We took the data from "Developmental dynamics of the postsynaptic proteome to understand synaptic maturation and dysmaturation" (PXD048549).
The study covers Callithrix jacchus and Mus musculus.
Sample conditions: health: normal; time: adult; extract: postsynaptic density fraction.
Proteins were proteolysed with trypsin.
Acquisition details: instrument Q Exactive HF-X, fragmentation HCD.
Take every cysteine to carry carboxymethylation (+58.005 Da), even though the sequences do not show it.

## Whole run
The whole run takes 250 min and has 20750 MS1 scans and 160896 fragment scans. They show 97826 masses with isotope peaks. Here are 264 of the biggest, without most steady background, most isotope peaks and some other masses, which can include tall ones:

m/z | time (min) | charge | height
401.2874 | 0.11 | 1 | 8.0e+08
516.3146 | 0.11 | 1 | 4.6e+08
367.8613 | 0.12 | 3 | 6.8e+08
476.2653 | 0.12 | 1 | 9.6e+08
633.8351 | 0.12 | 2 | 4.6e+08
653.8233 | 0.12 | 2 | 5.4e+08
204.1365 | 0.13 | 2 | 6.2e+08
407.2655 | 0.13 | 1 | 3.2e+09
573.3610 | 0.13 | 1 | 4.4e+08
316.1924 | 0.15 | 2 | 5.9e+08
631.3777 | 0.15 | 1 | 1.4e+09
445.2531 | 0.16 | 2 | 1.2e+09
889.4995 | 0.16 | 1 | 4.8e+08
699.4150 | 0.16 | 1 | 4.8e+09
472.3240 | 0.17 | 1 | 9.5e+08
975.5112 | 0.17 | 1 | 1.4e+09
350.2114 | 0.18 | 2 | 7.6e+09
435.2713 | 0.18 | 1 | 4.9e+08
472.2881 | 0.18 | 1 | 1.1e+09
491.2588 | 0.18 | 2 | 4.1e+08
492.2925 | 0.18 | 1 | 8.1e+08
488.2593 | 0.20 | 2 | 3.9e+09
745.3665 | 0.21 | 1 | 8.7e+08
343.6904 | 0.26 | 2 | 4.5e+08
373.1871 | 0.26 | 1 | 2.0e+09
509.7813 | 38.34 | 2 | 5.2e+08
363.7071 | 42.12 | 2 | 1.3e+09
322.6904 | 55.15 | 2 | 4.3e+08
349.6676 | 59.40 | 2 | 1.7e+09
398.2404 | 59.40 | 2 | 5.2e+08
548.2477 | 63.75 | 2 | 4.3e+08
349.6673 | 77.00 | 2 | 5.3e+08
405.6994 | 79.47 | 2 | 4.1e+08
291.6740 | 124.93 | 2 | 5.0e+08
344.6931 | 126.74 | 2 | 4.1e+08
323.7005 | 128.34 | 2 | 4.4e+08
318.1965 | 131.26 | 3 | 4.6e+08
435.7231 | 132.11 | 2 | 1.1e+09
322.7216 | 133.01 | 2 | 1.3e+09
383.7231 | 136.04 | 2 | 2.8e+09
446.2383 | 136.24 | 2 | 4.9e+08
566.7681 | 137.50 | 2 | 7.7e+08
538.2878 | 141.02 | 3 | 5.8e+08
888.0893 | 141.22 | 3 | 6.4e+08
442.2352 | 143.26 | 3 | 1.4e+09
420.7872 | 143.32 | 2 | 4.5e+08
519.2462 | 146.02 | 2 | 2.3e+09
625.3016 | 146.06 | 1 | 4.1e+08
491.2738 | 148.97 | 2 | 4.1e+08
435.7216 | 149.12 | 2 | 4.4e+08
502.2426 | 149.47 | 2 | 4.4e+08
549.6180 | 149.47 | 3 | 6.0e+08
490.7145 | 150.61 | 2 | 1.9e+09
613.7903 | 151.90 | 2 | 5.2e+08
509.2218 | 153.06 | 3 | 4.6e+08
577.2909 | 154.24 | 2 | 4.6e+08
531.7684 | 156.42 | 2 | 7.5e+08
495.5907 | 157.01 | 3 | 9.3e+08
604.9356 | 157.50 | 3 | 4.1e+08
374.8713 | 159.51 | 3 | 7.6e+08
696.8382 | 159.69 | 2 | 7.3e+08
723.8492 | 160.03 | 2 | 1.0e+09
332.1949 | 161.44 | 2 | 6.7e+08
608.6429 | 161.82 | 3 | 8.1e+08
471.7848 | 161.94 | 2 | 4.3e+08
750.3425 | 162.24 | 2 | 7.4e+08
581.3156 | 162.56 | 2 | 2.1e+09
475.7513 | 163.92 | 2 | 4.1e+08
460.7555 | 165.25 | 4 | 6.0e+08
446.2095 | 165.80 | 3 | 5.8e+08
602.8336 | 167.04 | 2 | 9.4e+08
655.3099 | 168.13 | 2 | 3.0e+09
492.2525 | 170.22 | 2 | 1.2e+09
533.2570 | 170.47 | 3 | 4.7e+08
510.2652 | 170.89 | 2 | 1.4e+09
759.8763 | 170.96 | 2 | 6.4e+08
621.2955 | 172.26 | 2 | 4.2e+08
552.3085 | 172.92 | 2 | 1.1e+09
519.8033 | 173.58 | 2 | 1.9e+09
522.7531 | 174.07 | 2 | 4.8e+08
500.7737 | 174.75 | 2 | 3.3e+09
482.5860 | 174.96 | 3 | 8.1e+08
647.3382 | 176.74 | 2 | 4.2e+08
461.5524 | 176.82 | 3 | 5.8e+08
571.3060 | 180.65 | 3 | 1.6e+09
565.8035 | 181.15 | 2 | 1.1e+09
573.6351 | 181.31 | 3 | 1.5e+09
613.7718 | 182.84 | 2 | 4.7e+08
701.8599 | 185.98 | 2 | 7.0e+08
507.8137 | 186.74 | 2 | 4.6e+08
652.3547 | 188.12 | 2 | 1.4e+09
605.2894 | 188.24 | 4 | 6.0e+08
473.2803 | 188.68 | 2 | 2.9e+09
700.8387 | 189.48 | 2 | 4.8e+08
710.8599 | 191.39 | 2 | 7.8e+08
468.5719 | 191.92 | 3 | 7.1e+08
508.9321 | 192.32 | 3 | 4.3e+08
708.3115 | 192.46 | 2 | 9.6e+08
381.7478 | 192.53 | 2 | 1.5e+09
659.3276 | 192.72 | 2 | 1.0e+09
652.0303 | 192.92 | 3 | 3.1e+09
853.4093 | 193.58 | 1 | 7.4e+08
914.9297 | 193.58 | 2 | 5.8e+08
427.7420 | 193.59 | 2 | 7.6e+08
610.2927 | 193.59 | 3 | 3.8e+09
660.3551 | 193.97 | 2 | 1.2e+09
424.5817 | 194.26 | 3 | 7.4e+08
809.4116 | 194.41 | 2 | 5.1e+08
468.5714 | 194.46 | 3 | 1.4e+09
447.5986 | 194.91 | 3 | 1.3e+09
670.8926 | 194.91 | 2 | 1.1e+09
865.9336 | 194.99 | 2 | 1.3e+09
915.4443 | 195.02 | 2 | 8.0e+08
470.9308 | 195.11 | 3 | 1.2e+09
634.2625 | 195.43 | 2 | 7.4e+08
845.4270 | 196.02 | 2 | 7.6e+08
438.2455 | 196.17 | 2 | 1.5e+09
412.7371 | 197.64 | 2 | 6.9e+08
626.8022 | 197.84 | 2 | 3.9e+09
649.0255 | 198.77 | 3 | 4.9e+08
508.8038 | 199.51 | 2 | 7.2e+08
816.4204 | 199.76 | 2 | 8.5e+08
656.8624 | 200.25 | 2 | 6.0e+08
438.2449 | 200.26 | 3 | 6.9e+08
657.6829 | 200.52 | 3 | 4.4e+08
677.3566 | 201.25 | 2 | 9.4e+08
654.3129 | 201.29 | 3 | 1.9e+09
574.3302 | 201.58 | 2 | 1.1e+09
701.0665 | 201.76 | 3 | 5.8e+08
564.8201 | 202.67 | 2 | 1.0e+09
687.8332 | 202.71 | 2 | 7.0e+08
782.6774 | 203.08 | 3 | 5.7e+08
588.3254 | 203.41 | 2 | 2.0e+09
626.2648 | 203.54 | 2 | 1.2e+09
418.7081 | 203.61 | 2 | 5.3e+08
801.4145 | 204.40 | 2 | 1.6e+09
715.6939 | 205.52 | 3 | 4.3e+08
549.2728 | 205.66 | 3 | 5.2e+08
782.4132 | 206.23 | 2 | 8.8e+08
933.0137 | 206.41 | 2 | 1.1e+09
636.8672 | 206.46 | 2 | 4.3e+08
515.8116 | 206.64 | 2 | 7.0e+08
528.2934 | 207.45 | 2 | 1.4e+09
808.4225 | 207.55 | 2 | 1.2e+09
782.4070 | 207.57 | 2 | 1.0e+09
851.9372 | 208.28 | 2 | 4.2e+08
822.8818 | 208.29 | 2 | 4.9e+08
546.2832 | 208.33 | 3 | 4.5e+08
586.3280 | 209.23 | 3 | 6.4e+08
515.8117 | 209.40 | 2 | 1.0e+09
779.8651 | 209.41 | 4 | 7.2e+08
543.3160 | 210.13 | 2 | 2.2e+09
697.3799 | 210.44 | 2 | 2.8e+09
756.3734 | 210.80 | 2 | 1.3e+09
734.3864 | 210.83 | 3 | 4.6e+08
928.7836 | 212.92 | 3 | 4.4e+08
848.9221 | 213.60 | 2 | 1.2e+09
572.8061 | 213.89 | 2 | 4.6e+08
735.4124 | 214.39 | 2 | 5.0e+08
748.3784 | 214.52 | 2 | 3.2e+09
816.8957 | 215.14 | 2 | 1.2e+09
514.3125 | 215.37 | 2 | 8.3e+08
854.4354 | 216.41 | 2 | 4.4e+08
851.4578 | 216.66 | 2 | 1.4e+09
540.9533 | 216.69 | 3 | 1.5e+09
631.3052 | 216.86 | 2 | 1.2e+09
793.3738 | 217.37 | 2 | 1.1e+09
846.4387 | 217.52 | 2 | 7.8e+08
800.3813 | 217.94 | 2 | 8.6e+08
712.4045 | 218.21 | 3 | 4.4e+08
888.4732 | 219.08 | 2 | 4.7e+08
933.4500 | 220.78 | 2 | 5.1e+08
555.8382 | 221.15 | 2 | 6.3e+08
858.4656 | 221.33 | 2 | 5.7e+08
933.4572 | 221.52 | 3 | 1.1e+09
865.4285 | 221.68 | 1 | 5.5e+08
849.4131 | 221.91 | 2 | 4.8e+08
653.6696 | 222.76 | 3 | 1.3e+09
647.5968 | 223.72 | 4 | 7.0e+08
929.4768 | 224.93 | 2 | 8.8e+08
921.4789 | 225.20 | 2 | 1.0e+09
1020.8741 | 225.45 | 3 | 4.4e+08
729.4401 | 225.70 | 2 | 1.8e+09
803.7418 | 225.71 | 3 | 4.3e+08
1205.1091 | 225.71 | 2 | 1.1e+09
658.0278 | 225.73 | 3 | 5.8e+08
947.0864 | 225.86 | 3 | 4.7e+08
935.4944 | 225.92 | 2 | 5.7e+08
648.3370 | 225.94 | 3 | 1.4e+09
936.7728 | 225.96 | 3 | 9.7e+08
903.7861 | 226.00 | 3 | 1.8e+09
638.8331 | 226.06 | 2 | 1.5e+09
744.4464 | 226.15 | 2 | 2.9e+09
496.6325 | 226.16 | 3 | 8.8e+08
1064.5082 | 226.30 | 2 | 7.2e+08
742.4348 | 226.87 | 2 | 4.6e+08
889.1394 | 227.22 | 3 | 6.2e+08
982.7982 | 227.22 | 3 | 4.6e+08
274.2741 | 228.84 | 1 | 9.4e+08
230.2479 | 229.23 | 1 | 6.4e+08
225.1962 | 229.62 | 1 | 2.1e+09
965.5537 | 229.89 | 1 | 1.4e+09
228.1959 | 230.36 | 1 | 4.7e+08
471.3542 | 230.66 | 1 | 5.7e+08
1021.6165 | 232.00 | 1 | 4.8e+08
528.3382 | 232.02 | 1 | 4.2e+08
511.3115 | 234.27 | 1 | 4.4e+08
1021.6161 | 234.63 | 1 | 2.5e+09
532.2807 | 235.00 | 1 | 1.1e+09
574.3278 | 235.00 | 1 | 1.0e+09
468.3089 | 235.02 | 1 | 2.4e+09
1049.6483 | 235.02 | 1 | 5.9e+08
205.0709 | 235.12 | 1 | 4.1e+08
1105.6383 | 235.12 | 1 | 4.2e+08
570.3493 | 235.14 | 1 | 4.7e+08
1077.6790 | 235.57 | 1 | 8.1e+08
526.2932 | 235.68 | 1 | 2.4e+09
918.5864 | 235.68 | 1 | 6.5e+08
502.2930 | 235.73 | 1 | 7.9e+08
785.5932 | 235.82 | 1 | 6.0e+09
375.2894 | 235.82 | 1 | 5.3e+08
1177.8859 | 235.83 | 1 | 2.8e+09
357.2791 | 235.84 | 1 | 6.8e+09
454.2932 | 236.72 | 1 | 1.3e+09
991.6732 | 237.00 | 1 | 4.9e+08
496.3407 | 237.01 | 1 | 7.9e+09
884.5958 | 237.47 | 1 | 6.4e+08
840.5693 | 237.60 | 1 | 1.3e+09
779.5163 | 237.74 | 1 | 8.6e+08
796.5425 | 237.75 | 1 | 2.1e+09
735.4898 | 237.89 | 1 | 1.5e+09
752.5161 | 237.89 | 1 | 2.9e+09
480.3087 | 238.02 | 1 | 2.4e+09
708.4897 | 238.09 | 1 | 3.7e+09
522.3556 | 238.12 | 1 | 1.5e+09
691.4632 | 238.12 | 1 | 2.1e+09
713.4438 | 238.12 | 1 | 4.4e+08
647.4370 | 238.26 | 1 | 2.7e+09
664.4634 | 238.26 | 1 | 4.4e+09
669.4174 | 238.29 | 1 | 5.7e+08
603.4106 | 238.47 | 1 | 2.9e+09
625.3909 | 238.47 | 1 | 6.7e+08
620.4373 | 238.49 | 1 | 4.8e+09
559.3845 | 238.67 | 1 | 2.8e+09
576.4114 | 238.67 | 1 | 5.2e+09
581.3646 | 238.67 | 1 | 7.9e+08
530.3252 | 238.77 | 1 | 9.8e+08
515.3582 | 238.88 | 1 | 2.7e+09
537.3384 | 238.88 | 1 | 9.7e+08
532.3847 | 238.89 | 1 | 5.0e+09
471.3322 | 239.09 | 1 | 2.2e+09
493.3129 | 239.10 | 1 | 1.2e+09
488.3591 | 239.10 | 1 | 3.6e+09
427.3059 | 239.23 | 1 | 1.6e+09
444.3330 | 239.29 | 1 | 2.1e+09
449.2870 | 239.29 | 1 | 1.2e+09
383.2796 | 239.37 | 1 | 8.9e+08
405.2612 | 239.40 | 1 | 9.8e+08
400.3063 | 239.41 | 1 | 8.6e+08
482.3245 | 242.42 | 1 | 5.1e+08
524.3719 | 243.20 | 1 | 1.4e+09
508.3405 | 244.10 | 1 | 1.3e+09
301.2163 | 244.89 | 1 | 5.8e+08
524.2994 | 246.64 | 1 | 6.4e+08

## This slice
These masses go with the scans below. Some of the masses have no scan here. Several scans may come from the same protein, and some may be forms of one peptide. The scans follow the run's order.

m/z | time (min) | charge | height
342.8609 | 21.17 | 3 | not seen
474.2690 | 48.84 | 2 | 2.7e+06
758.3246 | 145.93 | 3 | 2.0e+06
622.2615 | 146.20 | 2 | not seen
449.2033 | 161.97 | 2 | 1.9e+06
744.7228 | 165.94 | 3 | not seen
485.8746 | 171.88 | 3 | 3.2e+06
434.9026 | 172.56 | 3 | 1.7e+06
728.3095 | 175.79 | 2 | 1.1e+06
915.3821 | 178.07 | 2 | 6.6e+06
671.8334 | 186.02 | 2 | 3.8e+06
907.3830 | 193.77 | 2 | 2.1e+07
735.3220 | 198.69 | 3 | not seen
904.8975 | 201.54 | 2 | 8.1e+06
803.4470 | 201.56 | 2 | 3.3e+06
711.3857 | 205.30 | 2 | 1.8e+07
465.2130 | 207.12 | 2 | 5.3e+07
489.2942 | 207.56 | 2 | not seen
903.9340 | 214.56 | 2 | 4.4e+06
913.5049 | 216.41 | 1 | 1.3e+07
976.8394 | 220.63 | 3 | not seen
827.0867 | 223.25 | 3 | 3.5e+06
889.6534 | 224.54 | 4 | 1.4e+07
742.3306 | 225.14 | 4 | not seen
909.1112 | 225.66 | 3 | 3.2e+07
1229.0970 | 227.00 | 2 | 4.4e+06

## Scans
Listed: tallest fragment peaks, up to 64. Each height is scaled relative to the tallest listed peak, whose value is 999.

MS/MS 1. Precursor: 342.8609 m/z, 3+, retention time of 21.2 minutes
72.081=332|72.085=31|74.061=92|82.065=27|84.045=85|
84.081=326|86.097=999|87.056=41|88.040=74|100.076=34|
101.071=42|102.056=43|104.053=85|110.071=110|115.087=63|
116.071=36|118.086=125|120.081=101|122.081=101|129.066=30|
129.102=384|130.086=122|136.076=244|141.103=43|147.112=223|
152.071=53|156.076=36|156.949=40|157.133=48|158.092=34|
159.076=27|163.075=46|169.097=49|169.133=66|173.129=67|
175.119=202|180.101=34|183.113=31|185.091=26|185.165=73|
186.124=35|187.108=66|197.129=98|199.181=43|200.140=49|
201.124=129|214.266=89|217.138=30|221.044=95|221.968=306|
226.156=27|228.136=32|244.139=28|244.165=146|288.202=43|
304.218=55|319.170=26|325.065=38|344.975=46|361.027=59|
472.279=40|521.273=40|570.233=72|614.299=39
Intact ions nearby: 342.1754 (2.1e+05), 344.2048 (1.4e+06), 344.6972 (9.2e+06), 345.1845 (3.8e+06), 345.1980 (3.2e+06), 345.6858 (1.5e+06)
Putative peptide: SARPKQDPK (tentative)
Protein: RNA-binding region-containing protein 3 (RNPC3, F7CKT0), if the peptide is right
Peak identities: 74.061: y1(2+), 84.045: imm Q-NH3, 84.081: imm K-NH3, 88.040: imm D, 101.071: imm Q, 129.102: y1-H2O, 130.086: y1-NH3, 147.112: y1, 158.092: b3(2+), 159.076: b2, 180.101: y3(2+), 226.156: y2-H2O, 244.165: y2

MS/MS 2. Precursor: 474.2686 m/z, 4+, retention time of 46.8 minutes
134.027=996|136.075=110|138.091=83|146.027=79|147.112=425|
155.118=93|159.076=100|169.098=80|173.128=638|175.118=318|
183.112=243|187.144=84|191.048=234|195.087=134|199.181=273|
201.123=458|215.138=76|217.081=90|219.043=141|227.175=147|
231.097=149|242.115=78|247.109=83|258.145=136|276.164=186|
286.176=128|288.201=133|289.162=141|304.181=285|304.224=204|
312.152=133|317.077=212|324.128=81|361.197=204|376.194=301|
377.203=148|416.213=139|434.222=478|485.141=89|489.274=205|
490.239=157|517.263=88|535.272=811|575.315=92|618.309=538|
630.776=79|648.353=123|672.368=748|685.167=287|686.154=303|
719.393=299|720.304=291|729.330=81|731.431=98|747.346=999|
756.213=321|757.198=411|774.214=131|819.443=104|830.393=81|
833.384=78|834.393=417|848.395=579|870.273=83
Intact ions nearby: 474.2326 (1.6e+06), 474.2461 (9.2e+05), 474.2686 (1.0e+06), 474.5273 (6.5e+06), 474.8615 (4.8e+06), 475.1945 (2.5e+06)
Putative peptide: no reliable match

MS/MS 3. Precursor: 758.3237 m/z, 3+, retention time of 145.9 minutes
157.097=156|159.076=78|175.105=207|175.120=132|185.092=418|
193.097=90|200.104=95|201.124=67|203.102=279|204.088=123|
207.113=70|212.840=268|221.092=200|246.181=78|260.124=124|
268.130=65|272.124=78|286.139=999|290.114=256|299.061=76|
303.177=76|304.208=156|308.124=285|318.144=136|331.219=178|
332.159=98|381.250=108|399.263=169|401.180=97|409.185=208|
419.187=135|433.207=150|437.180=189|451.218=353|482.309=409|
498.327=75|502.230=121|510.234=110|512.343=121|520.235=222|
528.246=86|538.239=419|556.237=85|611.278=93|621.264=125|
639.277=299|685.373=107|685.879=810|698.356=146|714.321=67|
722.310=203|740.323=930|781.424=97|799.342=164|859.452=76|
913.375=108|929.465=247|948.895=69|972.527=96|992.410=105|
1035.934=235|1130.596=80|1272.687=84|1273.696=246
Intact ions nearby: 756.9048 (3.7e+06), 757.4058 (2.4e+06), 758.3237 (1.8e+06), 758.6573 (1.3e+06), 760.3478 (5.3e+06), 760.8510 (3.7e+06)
Putative peptide: TTSSANNPNLMYQDECDRR (good)
Protein: Probable ATP-dependent RNA helicase DDX17 (Ddx17, Q501J6, Mus musculus)
Peak identities: 175.105: a2, 175.120: y1, 185.092: b2-H2O, 203.102: b2, 272.124: b3-H2O, 331.219: y2, 799.342: y12(2+), 913.375: y14(2+), 948.895: y15(2+), 992.410: y16(2+), 1035.934: y17(2+)

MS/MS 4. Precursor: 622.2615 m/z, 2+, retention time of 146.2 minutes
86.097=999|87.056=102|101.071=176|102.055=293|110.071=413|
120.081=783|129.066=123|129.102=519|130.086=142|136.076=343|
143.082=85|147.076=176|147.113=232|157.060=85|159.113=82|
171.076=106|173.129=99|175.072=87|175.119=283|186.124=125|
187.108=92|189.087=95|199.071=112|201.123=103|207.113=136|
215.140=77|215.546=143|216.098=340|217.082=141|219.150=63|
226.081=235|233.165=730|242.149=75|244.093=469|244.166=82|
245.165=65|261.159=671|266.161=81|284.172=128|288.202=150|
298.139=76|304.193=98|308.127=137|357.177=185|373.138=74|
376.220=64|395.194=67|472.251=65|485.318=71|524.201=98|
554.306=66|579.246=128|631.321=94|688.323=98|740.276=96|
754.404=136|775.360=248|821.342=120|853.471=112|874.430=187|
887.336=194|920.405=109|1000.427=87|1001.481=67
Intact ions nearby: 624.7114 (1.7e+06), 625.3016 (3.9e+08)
Putative peptide: NELFTDSECK (firm)
Protein: Malonyl-CoA decarboxylase, mitochondrial (MLYCD, U3B9Y5)
Peak identities: 86.097: imm L/I, 87.056: a1, 102.055: imm E, 120.081: imm F, 129.102: y1-H2O, 130.086: y1-NH3, 147.113: y1, 216.098: a2, 226.081: b2-H2O, 244.093: b2, 308.127: y2, 357.177: b3, 524.201: y4, 740.276: y6, 887.336: y7, 1000.427: y8

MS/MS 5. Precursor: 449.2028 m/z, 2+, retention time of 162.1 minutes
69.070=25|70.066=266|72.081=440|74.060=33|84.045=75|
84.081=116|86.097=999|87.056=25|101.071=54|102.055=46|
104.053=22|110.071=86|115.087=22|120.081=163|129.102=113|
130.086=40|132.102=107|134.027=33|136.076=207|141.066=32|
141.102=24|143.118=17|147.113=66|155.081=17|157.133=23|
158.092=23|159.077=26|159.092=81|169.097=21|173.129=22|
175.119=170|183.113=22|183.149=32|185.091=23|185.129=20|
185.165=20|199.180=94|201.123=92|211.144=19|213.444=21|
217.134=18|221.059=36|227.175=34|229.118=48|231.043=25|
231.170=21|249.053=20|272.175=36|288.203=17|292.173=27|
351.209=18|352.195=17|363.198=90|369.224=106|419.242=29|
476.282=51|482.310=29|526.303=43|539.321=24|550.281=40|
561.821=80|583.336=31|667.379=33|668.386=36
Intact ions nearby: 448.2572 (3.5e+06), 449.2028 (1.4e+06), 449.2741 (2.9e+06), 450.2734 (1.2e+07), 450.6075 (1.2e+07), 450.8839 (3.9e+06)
Putative peptide: CSVMMIR (good)
Protein: Catenin alpha-3 (Ctnna3, Q65CL1, Mus musculus)
Peak identities: 72.081: imm V, 86.097: imm L/I, 104.053: imm M, 134.027: a1, 158.092: y1-NH3, 175.119: y1, 221.059: a2, 231.043: b2-H2O, 249.053: b2, 288.203: y2, 419.242: y3, 550.281: y4

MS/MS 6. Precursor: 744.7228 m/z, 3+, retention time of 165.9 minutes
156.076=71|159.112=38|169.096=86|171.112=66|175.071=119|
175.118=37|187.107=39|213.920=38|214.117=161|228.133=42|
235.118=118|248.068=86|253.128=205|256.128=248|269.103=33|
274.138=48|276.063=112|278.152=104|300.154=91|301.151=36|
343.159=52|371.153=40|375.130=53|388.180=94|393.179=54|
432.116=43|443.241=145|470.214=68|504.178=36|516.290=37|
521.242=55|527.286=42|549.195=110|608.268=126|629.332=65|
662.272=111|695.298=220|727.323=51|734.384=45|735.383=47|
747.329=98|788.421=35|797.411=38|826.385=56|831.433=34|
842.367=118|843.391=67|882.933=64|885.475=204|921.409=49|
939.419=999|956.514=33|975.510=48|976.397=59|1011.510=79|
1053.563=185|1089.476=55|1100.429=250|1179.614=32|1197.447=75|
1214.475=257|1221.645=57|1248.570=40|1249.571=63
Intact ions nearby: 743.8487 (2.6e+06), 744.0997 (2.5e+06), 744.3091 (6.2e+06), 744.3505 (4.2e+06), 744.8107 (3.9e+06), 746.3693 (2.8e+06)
Putative peptide: TKQDVSPSPAPAPAPGSVEQLR (good)
Protein: DENN domain containing 1A (DENND1A, F7F7J4)
Peak identities: 175.118: y1, 443.241: y8(2+), 527.286: y10(2+), 788.421: y7, 826.385: b8-NH3, 885.475: y8, 956.514: y9, 1011.510: b10, 1053.563: y10, 1221.645: y12
Apparently also in the isolation window: SSVNCPFSSQDMK (2+, m/z 744.31): 175.071: b2, 274.138: b3, 278.152: y2, 388.180: b4, 393.179: y3, 549.195: b5, 608.268: y5, 695.298: y6, 842.367: y7, 939.419: y8, 1100.429: y9, 1214.475: y10

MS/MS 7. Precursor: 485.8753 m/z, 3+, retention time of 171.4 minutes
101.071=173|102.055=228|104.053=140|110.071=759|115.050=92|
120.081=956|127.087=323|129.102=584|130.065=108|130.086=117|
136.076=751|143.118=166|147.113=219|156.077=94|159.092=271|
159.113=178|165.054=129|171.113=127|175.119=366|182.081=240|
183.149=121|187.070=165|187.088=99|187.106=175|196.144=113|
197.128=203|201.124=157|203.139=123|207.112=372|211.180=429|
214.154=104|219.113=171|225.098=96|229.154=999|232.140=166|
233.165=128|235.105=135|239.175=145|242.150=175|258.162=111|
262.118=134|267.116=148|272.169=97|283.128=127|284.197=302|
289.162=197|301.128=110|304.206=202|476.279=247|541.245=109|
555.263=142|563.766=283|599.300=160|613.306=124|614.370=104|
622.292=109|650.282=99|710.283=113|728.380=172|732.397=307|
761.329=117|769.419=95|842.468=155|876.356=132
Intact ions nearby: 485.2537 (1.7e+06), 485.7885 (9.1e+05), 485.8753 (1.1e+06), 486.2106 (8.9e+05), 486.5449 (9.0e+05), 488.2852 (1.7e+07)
Putative peptide: VWYMDGYHN(+0.98)NR (tentative); or VWYMDGYHNN(+0.98)R (speculative)
The site of the modification is ambiguous.
Protein: Noelin (Olfm1, O88998, Mus musculus), if the peptide is right
Peak identities (best match): 104.053: imm M, 110.071: imm H, 136.076: imm Y, 159.092: imm W, 175.119: y1, 258.162: a2, 289.162: y2, 541.245: y4, 761.329: y6, 876.356: y7

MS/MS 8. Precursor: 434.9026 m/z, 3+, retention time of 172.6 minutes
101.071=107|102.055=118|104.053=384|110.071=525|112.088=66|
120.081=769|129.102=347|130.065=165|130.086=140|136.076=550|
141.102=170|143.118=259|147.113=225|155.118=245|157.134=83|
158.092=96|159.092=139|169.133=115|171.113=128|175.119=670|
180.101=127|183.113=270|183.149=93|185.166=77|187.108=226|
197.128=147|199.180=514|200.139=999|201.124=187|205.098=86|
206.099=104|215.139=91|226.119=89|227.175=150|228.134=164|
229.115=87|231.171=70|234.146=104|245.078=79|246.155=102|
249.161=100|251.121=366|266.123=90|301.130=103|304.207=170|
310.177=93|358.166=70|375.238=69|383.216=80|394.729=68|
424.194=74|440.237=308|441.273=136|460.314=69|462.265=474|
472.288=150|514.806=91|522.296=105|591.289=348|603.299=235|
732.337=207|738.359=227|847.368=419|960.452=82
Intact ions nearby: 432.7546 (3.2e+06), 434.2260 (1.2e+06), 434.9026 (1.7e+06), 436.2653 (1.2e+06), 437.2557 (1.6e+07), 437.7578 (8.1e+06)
Putative peptide: LYHQWLSTVR (good)
Protein: DENN domain containing 1A (DENND1A, F7F7J4)
Peak identities: 101.071: imm Q, 110.071: imm H, 112.088: imm R-NH3, 136.076: imm Y, 158.092: y1-NH3, 159.092: imm W, 175.119: y1, 249.161: a2, 375.238: y3, 462.265: y4

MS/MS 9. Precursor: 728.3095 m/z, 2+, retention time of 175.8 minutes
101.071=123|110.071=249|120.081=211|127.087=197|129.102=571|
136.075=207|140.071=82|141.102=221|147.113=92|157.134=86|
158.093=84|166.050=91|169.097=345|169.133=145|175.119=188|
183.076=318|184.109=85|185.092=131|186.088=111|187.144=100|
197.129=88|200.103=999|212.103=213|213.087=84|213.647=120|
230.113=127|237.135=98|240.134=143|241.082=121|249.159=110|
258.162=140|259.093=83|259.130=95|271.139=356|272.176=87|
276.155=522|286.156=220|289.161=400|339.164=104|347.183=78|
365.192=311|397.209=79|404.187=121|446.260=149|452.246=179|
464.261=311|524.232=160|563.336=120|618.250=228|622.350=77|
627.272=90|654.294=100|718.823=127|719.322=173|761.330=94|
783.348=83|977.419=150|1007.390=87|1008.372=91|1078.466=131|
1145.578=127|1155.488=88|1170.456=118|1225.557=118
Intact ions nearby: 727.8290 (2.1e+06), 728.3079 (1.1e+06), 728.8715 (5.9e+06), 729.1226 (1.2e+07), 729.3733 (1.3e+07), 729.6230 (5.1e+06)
Putative peptide: VWYMDGYHN(+0.98)NR (fair)
Protein: Noelin (Olfm1, O88998, Mus musculus), if the peptide is right
Peak identities: 110.071: imm H, 136.075: imm Y, 158.093: y1-NH3, 175.119: y1, 258.162: a2, 286.156: b2, 289.161: y2, 404.187: y3, 761.330: y6, 1007.390: y8, 1170.456: y9

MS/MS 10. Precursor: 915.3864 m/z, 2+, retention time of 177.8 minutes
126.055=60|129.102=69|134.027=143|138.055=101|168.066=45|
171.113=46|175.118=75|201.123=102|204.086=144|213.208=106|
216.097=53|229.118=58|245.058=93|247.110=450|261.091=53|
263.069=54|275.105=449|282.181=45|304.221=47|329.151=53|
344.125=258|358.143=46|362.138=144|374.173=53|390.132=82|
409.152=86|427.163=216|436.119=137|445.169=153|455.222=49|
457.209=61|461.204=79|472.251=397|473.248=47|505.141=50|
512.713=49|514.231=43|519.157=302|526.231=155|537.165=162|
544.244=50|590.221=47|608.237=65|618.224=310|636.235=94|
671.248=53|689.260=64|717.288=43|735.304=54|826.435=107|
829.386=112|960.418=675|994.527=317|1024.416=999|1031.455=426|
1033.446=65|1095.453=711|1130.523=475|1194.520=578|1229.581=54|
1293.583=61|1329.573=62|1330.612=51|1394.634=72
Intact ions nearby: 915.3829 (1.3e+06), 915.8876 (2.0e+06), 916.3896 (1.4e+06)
Putative peptide: CICTVVAPQQTM(+15.99)CSR (good)
Protein: Noelin (Olfm1, O88998, Mus musculus)
Peak identities: 134.027: a1, 171.113: internal VA, 175.118: y1, 201.123: internal TV, 245.058: internal CT-H2O, 247.110: a2, 263.069: internal CT, 275.105: b2, 344.125: internal CTV-H2O, 362.138: internal CTV, 436.119: b3, 455.222: internal PQQT, 461.204: internal CTVV, 512.713: y8(2+), 519.157: b4-H2O, 537.165: b4, 608.237: a5, 618.224: b5-H2O, 636.235: b5, 671.248: y5, 717.288: b6-H2O, 735.304: b6, 960.418: y8-CH4SO, 1024.416: y8, 1031.455: b9, 1095.453: y9, 1130.523: y10-CH4SO, 1194.520: y10, 1293.583: y11, 1394.634: y12

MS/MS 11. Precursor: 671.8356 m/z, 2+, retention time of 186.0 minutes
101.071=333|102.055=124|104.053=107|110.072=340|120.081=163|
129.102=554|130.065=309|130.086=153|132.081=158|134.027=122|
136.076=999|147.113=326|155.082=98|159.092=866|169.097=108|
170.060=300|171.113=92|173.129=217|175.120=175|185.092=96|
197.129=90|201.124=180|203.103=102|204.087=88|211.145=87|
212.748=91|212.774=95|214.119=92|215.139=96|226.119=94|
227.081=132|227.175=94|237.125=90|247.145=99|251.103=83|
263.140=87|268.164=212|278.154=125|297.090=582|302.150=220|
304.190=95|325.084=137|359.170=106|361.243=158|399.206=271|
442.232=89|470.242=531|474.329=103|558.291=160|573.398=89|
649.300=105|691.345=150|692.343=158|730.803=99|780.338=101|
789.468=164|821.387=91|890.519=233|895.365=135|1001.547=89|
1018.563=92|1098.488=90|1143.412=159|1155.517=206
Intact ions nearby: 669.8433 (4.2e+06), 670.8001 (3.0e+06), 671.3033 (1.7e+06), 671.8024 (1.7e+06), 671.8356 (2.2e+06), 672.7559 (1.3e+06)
Putative peptide: YCQTTDVLTIK (good)
Protein: 28S ribosomal protein S35, mitochondrial isoform 1 (MRPS35, U3DF87)
Peak identities: 101.071: imm Q, 129.102: y1-H2O, 130.086: y1-NH3, 136.076: imm Y, 147.113: y1, 297.090: a2, 325.084: b2, 361.243: y3, 474.329: y4, 573.398: y5, 789.468: y7, 890.519: y8, 1001.547: y9-NH3, 1018.563: y9

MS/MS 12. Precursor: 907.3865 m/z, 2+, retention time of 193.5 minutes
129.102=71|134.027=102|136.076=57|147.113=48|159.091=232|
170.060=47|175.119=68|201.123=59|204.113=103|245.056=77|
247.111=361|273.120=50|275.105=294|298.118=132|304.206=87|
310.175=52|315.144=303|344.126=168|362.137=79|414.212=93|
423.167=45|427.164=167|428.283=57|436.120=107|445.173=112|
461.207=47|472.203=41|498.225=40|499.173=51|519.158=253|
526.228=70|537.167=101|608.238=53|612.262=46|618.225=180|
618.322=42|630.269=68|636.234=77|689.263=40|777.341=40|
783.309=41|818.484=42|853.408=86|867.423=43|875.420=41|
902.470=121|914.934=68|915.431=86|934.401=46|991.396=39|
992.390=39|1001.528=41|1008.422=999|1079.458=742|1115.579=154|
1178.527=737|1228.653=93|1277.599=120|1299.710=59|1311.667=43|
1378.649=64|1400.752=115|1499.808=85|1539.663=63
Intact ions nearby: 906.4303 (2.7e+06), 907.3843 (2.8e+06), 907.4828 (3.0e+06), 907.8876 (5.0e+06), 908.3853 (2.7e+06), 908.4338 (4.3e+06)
Against scan 10, the neutral mass is about 16.00 Da lighter. The peaks in common include that scan's b2, b3, b4, b5 and y1. Moved by the same mass: scan 10's y8 to 1008.422, y9 to 1079.458, y10 to 1178.527, y11 to 1277.599, y12 to 1378.649.
Putative peptide: CICTVVAPQQTMCSR (firm)
Protein: Noelin (Olfm1, O88998, Mus musculus)
Peak identities: 134.027: a1, 175.119: y1, 201.123: internal TV, 247.111: a2, 275.105: b2, 344.126: internal CTV-H2O, 362.137: internal CTV, 423.167: y3, 436.120: b3, 461.207: internal CTVV, 519.158: b4-H2O, 537.167: b4, 608.238: a5, 618.225: b5-H2O, 636.234: b5, 783.309: y6, 991.396: y8-NH3, 1008.422: y8, 1079.458: y9, 1178.527: y10, 1277.599: y11, 1378.649: y12, 1539.663: y13

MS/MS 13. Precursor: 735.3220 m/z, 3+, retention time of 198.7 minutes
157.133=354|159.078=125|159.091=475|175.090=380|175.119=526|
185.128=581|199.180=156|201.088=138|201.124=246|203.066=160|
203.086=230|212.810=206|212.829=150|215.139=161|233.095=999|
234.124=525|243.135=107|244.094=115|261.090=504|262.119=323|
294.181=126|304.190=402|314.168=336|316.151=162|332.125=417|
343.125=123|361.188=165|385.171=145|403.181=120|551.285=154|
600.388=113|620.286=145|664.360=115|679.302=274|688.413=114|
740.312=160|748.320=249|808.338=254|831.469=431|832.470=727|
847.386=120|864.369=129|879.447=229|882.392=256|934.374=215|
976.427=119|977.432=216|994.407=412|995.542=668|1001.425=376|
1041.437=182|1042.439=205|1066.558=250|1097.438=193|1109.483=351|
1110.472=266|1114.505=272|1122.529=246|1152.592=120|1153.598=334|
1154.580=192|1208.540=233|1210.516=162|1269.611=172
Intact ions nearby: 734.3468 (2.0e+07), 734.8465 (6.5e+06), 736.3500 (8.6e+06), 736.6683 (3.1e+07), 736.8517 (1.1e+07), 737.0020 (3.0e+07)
Putative peptide: KTEADMEEYIWENSSSER (good)
Protein: 28S ribosomal protein S35, mitochondrial isoform 1 (MRPS35, U3DF87)
Peak identities: 159.091: imm W, 175.119: y1, 403.181: b7(2+), 679.302: y6, 808.338: y7, 934.374: b8, 976.427: y8-H2O, 994.407: y8, 1097.438: b9, 1210.516: b10

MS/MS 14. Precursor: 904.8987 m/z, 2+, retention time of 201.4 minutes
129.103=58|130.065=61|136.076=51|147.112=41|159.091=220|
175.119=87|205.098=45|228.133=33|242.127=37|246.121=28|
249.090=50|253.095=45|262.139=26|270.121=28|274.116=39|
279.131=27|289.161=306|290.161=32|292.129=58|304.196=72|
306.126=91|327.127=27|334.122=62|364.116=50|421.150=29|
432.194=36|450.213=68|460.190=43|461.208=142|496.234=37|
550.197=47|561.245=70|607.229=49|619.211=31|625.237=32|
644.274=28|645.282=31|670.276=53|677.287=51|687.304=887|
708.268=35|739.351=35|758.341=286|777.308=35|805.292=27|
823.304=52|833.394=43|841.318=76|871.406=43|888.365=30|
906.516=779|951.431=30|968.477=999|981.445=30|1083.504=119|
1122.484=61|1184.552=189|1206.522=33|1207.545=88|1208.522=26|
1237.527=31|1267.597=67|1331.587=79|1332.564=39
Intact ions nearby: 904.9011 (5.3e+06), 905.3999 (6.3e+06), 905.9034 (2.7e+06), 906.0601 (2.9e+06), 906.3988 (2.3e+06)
Putative peptide: FGSWM(+15.99)TDPLAPEGDNR (firm)
Protein: Noelin (Olfm1, O88998, Mus musculus)
Peak identities: 159.091: imm W, 175.119: y1, 205.098: b2, 249.090: internal M(+15.99)T, 274.116: b3-H2O, 289.161: y2, 292.129: b3, 306.126: internal WM(+15.99)-CO, 334.122: internal WM(+15.99), 364.116: internal M(+15.99)TD, 421.150: internal SWM(+15.99), 461.208: y4, 550.197: internal WM(+15.99)TD, 561.245: b5-CH4SO, 607.229: b5-H2O, 625.237: b5, 670.276: y6-NH3, 687.304: y6, 758.341: y7, 823.304: b7-H2O, 841.318: b7, 968.477: y9, 1083.504: y10, 1122.484: b10, 1184.552: y11, 1331.587: y12

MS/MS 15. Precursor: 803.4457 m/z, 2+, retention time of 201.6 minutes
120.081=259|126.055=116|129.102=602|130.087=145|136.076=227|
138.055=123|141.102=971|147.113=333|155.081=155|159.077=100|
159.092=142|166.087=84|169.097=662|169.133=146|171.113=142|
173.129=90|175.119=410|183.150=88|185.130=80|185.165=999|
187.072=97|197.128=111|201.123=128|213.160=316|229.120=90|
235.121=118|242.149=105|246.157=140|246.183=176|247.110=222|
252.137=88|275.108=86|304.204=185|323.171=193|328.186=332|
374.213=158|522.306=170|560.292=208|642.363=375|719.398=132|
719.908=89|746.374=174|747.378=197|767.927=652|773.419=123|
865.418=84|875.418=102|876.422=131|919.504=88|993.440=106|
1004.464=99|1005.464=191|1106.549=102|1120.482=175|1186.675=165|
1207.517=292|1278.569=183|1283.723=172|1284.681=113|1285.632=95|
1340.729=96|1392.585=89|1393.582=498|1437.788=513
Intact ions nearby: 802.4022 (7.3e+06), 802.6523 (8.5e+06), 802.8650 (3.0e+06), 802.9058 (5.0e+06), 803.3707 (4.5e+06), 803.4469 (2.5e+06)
Putative peptide: APPGPPGLSSGESLLVK (firm)
Protein: Striatin-4 (STRN4, U3DNC5)
Peak identities: 129.102: y1-H2O, 130.087: y1-NH3, 141.102: a2, 147.113: y1, 169.097: b2, 246.183: y2, 323.171: b4, 642.363: y13(2+), 719.398: y15(2+), 767.927: y16(2+), 919.504: y9, 1186.675: y12, 1283.723: y13, 1340.729: y14, 1437.788: y15

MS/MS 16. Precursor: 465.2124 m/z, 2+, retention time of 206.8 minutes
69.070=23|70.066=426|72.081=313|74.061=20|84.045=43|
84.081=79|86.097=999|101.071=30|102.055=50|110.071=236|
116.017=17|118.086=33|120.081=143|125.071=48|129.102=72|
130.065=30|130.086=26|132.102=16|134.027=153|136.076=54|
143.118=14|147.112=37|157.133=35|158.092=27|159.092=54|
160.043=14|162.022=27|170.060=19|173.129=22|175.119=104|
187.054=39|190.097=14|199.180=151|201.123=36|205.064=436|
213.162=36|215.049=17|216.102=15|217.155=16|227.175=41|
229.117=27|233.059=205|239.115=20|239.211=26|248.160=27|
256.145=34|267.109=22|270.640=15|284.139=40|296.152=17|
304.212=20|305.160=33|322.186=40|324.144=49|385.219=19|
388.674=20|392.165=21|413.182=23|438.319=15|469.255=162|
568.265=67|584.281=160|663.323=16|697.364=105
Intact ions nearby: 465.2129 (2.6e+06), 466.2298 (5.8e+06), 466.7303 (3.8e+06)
Putative peptide: CALDFFR (firm)
Protein: NADH dehydrogenase [ubiquinone] 1 alpha subcomplex subunit 8 (NDUFA8, F7CDP2)
Peak identities: 86.097: imm L/I, 120.081: imm F, 134.027: a1, 158.092: y1-NH3, 175.119: y1, 201.123: internal LD-CO, 205.064: a2, 215.049: b2-H2O, 229.117: internal LD, 233.059: b2, 305.160: y2-NH3, 322.186: y2, 469.255: y3, 584.281: y4, 697.364: y5

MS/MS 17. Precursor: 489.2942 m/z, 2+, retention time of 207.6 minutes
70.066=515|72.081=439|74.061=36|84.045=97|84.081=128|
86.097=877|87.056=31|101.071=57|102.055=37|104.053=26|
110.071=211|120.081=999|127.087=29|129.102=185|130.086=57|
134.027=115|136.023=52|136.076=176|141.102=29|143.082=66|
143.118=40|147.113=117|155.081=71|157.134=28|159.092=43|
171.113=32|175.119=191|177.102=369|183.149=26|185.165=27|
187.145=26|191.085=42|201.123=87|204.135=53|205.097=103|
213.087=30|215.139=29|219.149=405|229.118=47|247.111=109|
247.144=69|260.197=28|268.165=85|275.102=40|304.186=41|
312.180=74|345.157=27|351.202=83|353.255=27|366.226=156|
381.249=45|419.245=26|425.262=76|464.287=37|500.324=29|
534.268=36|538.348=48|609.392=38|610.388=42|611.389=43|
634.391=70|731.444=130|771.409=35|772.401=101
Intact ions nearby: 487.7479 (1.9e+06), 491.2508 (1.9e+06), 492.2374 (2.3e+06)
Putative peptide: FVPGLLFGK (firm)
Protein: Glutathione S-transferase (GSTM5, U3CIR1)
Peak identities: 70.066: imm P, 72.081: imm V, 84.081: imm K-NH3, 86.097: imm L/I, 120.081: imm F, 127.087: internal PG-CO, 129.102: y1-H2O, 130.086: y1-NH3, 143.118: internal GL-CO, 147.113: y1, 155.081: internal PG, 171.113: internal GL, 177.102: internal FG-CO, 204.135: y2, 205.097: internal FG, 219.149: a2, 247.144: b2, 268.165: internal PGL, 351.202: y3, 366.226: y7(2+), 381.249: internal PGLL, 464.287: y4, 634.391: y6, 731.444: y7

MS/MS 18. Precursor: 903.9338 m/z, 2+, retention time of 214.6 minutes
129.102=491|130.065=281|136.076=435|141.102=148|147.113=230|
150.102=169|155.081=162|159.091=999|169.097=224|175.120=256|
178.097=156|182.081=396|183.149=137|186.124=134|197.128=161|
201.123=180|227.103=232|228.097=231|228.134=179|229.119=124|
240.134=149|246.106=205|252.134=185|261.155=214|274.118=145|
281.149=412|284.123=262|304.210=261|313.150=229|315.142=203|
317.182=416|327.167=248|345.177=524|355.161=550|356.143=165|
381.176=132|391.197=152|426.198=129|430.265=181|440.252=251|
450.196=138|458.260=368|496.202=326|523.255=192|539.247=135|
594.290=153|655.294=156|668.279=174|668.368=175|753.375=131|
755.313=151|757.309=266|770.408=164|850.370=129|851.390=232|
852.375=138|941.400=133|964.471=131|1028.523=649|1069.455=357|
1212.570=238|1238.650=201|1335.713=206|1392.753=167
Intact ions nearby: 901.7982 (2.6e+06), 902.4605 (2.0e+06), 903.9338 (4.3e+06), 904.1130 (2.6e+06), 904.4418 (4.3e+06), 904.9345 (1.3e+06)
Putative peptide: STGVLPTNPEESWQVY (good)
Protein: Noelin (Olfm1, O88998, Mus musculus)
Peak identities: 136.076: imm Y, 159.091: imm W, 182.081: y1, 228.097: b3-H2O, 246.106: b3, 281.149: y2, 313.150: internal PTN, 317.182: a4, 327.167: b4-H2O, 345.177: b4, 356.143: internal PEE, 391.197: y3-H2O, 430.265: a5, 440.252: b5-H2O, 458.260: b5, 539.247: internal PTNPE, 753.375: b8-NH3, 757.309: internal PEESWQ, 770.408: b8, 1212.570: b12

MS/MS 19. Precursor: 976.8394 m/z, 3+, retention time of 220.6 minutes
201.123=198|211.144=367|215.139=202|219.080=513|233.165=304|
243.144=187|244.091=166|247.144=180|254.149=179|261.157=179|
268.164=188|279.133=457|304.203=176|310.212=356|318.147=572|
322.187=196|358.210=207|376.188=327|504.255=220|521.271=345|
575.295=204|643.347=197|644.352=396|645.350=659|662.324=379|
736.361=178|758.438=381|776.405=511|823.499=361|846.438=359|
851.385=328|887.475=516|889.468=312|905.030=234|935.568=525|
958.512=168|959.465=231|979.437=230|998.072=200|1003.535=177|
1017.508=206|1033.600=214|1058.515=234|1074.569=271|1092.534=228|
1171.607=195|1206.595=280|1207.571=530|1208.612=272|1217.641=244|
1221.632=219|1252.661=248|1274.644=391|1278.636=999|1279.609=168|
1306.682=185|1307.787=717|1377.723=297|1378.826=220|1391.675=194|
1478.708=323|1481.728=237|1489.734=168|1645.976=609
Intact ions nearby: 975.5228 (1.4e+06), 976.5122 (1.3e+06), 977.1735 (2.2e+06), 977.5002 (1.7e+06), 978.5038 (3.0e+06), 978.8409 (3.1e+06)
Putative peptide: M(+15.99)AVDQDWASVYPVAAPFKPSAVPLPVR picked at isotope +1 (fair); or M(+15.99)AVDQ(+0.98)DWASVYPVAAPFKPSAVPLPVR (speculative)
A deamidated peptide is hard to tell from a heavier isotope of the unmodified one.
Protein: 28S ribosomal protein S35, mitochondrial isoform 1 (MRPS35, U3DF87)
Peak identities (best match): 219.080: b2, 254.149: b3-CH4SO, 268.164: internal PVA, 310.212: internal VPL, 318.147: b3, 823.499: y16(2+), 905.030: y17(2+), 935.568: y9, 998.072: y19(2+), 1033.600: y20(2+), 1307.787: y12, 1378.826: y13, 1645.976: y16

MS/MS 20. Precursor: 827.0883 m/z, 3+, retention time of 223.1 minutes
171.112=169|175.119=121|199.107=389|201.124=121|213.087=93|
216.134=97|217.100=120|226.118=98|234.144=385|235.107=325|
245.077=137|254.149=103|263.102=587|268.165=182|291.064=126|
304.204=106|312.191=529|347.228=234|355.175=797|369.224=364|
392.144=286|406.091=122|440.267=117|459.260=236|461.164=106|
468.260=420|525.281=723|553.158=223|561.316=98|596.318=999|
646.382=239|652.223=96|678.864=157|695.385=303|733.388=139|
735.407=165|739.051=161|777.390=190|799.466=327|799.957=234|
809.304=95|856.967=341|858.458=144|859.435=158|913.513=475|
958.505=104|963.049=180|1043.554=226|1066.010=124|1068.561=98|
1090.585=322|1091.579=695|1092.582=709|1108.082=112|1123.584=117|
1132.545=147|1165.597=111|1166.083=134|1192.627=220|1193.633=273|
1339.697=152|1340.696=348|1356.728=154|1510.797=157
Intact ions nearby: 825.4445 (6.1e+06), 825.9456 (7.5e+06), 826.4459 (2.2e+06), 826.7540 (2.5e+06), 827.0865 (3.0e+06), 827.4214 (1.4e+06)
Putative peptide: FDECVLDKLGWVRPDLGELSK picked at isotope +2 (firm)
Protein: NADH dehydrogenase [ubiquinone] 1 alpha subcomplex subunit 8 (NDUFA8, F7CDP2)
Peak identities: 216.134: y2-H2O, 234.144: y2, 235.107: a2, 263.102: b2, 347.228: y3, 392.144: b3, 406.091: internal DEC, 468.260: internal VRPD, 553.158: b4, 646.382: y6, 652.223: b5, 678.864: y12(2+), 735.407: y13(2+), 739.051: y19(3+), 777.390: y20(3+), 799.466: y14(2+), 856.967: y15(2+), 858.458: y8, 913.513: y16(2+), 963.049: y17(2+), 1043.554: y18(2+), 1066.010: b18(2+), 1108.082: y19(2+), 1165.597: y20(2+), 1166.083: b20(2+), 1339.697: y12-NH3, 1340.696: y12-NH3 M+1, 1356.728: y12

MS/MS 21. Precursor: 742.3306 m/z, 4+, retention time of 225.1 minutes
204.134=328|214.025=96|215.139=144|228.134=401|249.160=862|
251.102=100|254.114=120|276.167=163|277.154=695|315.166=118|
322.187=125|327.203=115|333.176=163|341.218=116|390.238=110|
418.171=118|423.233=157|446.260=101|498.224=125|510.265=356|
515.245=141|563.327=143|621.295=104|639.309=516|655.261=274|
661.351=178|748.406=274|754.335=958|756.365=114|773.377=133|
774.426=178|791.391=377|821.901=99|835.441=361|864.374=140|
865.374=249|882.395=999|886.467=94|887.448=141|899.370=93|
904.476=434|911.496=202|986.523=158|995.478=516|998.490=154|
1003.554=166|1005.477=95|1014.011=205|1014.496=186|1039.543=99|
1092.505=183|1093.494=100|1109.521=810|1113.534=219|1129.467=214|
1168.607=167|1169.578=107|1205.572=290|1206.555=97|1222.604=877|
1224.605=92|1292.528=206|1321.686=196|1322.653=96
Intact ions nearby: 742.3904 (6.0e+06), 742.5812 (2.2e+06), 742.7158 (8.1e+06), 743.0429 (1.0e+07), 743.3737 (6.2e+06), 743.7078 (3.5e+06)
Putative peptide: RHCAEPFTEYWTCIDYSGQQLFR (good)
Protein: NADH dehydrogenase [ubiquinone] 1 alpha subcomplex subunit 8 (NDUFA8, F7CDP2)
Peak identities: 322.187: y2, 563.327: y4, 655.261: b5, 748.406: y6, 835.441: y7, 899.370: b7, 998.490: y8, 1113.534: y9, 1129.467: b9, 1292.528: b10

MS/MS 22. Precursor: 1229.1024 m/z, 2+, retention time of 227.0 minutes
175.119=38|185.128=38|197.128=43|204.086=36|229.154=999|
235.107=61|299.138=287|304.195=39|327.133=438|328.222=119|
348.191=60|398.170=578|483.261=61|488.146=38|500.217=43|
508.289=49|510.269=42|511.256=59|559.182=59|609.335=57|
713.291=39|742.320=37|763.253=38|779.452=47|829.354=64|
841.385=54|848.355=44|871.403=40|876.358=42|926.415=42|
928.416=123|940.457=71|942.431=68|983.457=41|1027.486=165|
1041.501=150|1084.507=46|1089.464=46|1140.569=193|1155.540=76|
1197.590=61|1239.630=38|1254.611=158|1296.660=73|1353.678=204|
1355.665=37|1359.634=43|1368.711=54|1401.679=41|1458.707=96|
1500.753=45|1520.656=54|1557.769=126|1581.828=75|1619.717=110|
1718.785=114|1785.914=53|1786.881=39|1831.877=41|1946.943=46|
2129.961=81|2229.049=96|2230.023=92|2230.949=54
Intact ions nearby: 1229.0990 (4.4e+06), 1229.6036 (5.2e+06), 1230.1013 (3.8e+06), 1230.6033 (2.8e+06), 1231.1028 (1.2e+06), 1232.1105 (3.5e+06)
Putative peptide: YYALCGFGGVLSCGLTHTAVVPL (good)
Protein: Solute carrier family 25 member 3 (SLC25A3, U3EHX0)
Peak identities: 185.128: internal AL, 197.128: internal VP, 229.154: y2, 235.107: internal YA, 299.138: a2, 327.133: b2, 328.222: y3, 348.191: internal YAL, 398.170: b3, 483.261: a4, 511.256: b4, 876.358: b7, 1089.464: b10, 1368.711: y13, 1581.828: y16, 1785.914: y18, 1946.943: y19, 2129.961: b20, 2229.049: b21

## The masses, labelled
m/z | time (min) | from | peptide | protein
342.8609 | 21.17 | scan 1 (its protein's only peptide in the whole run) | SARPKQDPK (only a guess) | RNPC3, if the peptide is right (rests on one peptide)
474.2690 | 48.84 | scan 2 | unassigned | -
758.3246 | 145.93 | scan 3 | TTSSANNPNLMYQDECDRR | Ddx17
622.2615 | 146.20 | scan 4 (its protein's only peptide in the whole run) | NELFTDSECK | MLYCD (rests on one peptide)
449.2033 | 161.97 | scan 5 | CSVMMIR | Ctnna3
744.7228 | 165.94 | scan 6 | TKQDVSPSPAPAPAPGSVEQLR | DENND1A
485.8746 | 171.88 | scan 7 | VWYMDGYHN(+0.98)NR (only a guess) | Olfm1, if the peptide is right
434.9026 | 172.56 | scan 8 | LYHQWLSTVR | DENND1A
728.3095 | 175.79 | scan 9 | VWYMDGYHN(+0.98)NR (uncertain) | Olfm1, if the peptide is right
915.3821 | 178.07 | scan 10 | CICTVVAPQQTM(+15.99)CSR | Olfm1
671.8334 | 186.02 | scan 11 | YCQTTDVLTIK | MRPS35
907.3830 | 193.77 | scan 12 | CICTVVAPQQTMCSR | Olfm1
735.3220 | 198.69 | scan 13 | KTEADMEEYIWENSSSER | MRPS35
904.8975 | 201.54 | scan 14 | FGSWM(+15.99)TDPLAPEGDNR | Olfm1
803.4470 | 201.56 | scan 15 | APPGPPGLSSGESLLVK | STRN4
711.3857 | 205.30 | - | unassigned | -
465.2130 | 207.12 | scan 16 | CALDFFR | NDUFA8
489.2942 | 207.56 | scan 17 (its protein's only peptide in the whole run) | FVPGLLFGK | GSTM5 (rests on one peptide)
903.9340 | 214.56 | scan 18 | STGVLPTNPEESWQVY | Olfm1
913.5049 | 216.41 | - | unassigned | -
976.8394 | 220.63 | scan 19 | M(+15.99)AVDQDWASVYPVAAPFKPSAVPLPVR picked at isotope +1 (uncertain) | MRPS35
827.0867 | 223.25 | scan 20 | FDECVLDKLGWVRPDLGELSK picked at isotope +2 | NDUFA8
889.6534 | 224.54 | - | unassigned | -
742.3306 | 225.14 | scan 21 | RHCAEPFTEYWTCIDYSGQQLFR | NDUFA8
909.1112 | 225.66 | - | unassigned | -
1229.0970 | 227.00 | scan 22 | YYALCGFGGVLSCGLTHTAVVPL | SLC25A3

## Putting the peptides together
- Scans 6 and 8: 2 peptides of DENN domain containing 1A (DENND1A, F7F7J4). These scans cover residues 400-409 and 985-1006 of its 1013 residues.
- Scans 10, 12, 14 and 18: 3 peptides of Noelin (Olfm1, O88998, Mus musculus). These scans cover residues 48-63, 73-87 and 246-261 of its 485 residues. Scans 7 and 9 may belong here too.
- Scans 11, 13 and 19: 3 peptides of 28S ribosomal protein S35, mitochondrial isoform 1 (MRPS35, U3DF87). These scans cover residues 59-85, 197-207 and 242-259 of its 322 residues.
- Scans 16, 20 and 21: 3 peptides of NADH dehydrogenase [ubiquinone] 1 alpha subcomplex subunit 8 (NDUFA8, F7CDP2). These scans cover residues 66-72, 76-98 and 107-127 of its 172 residues.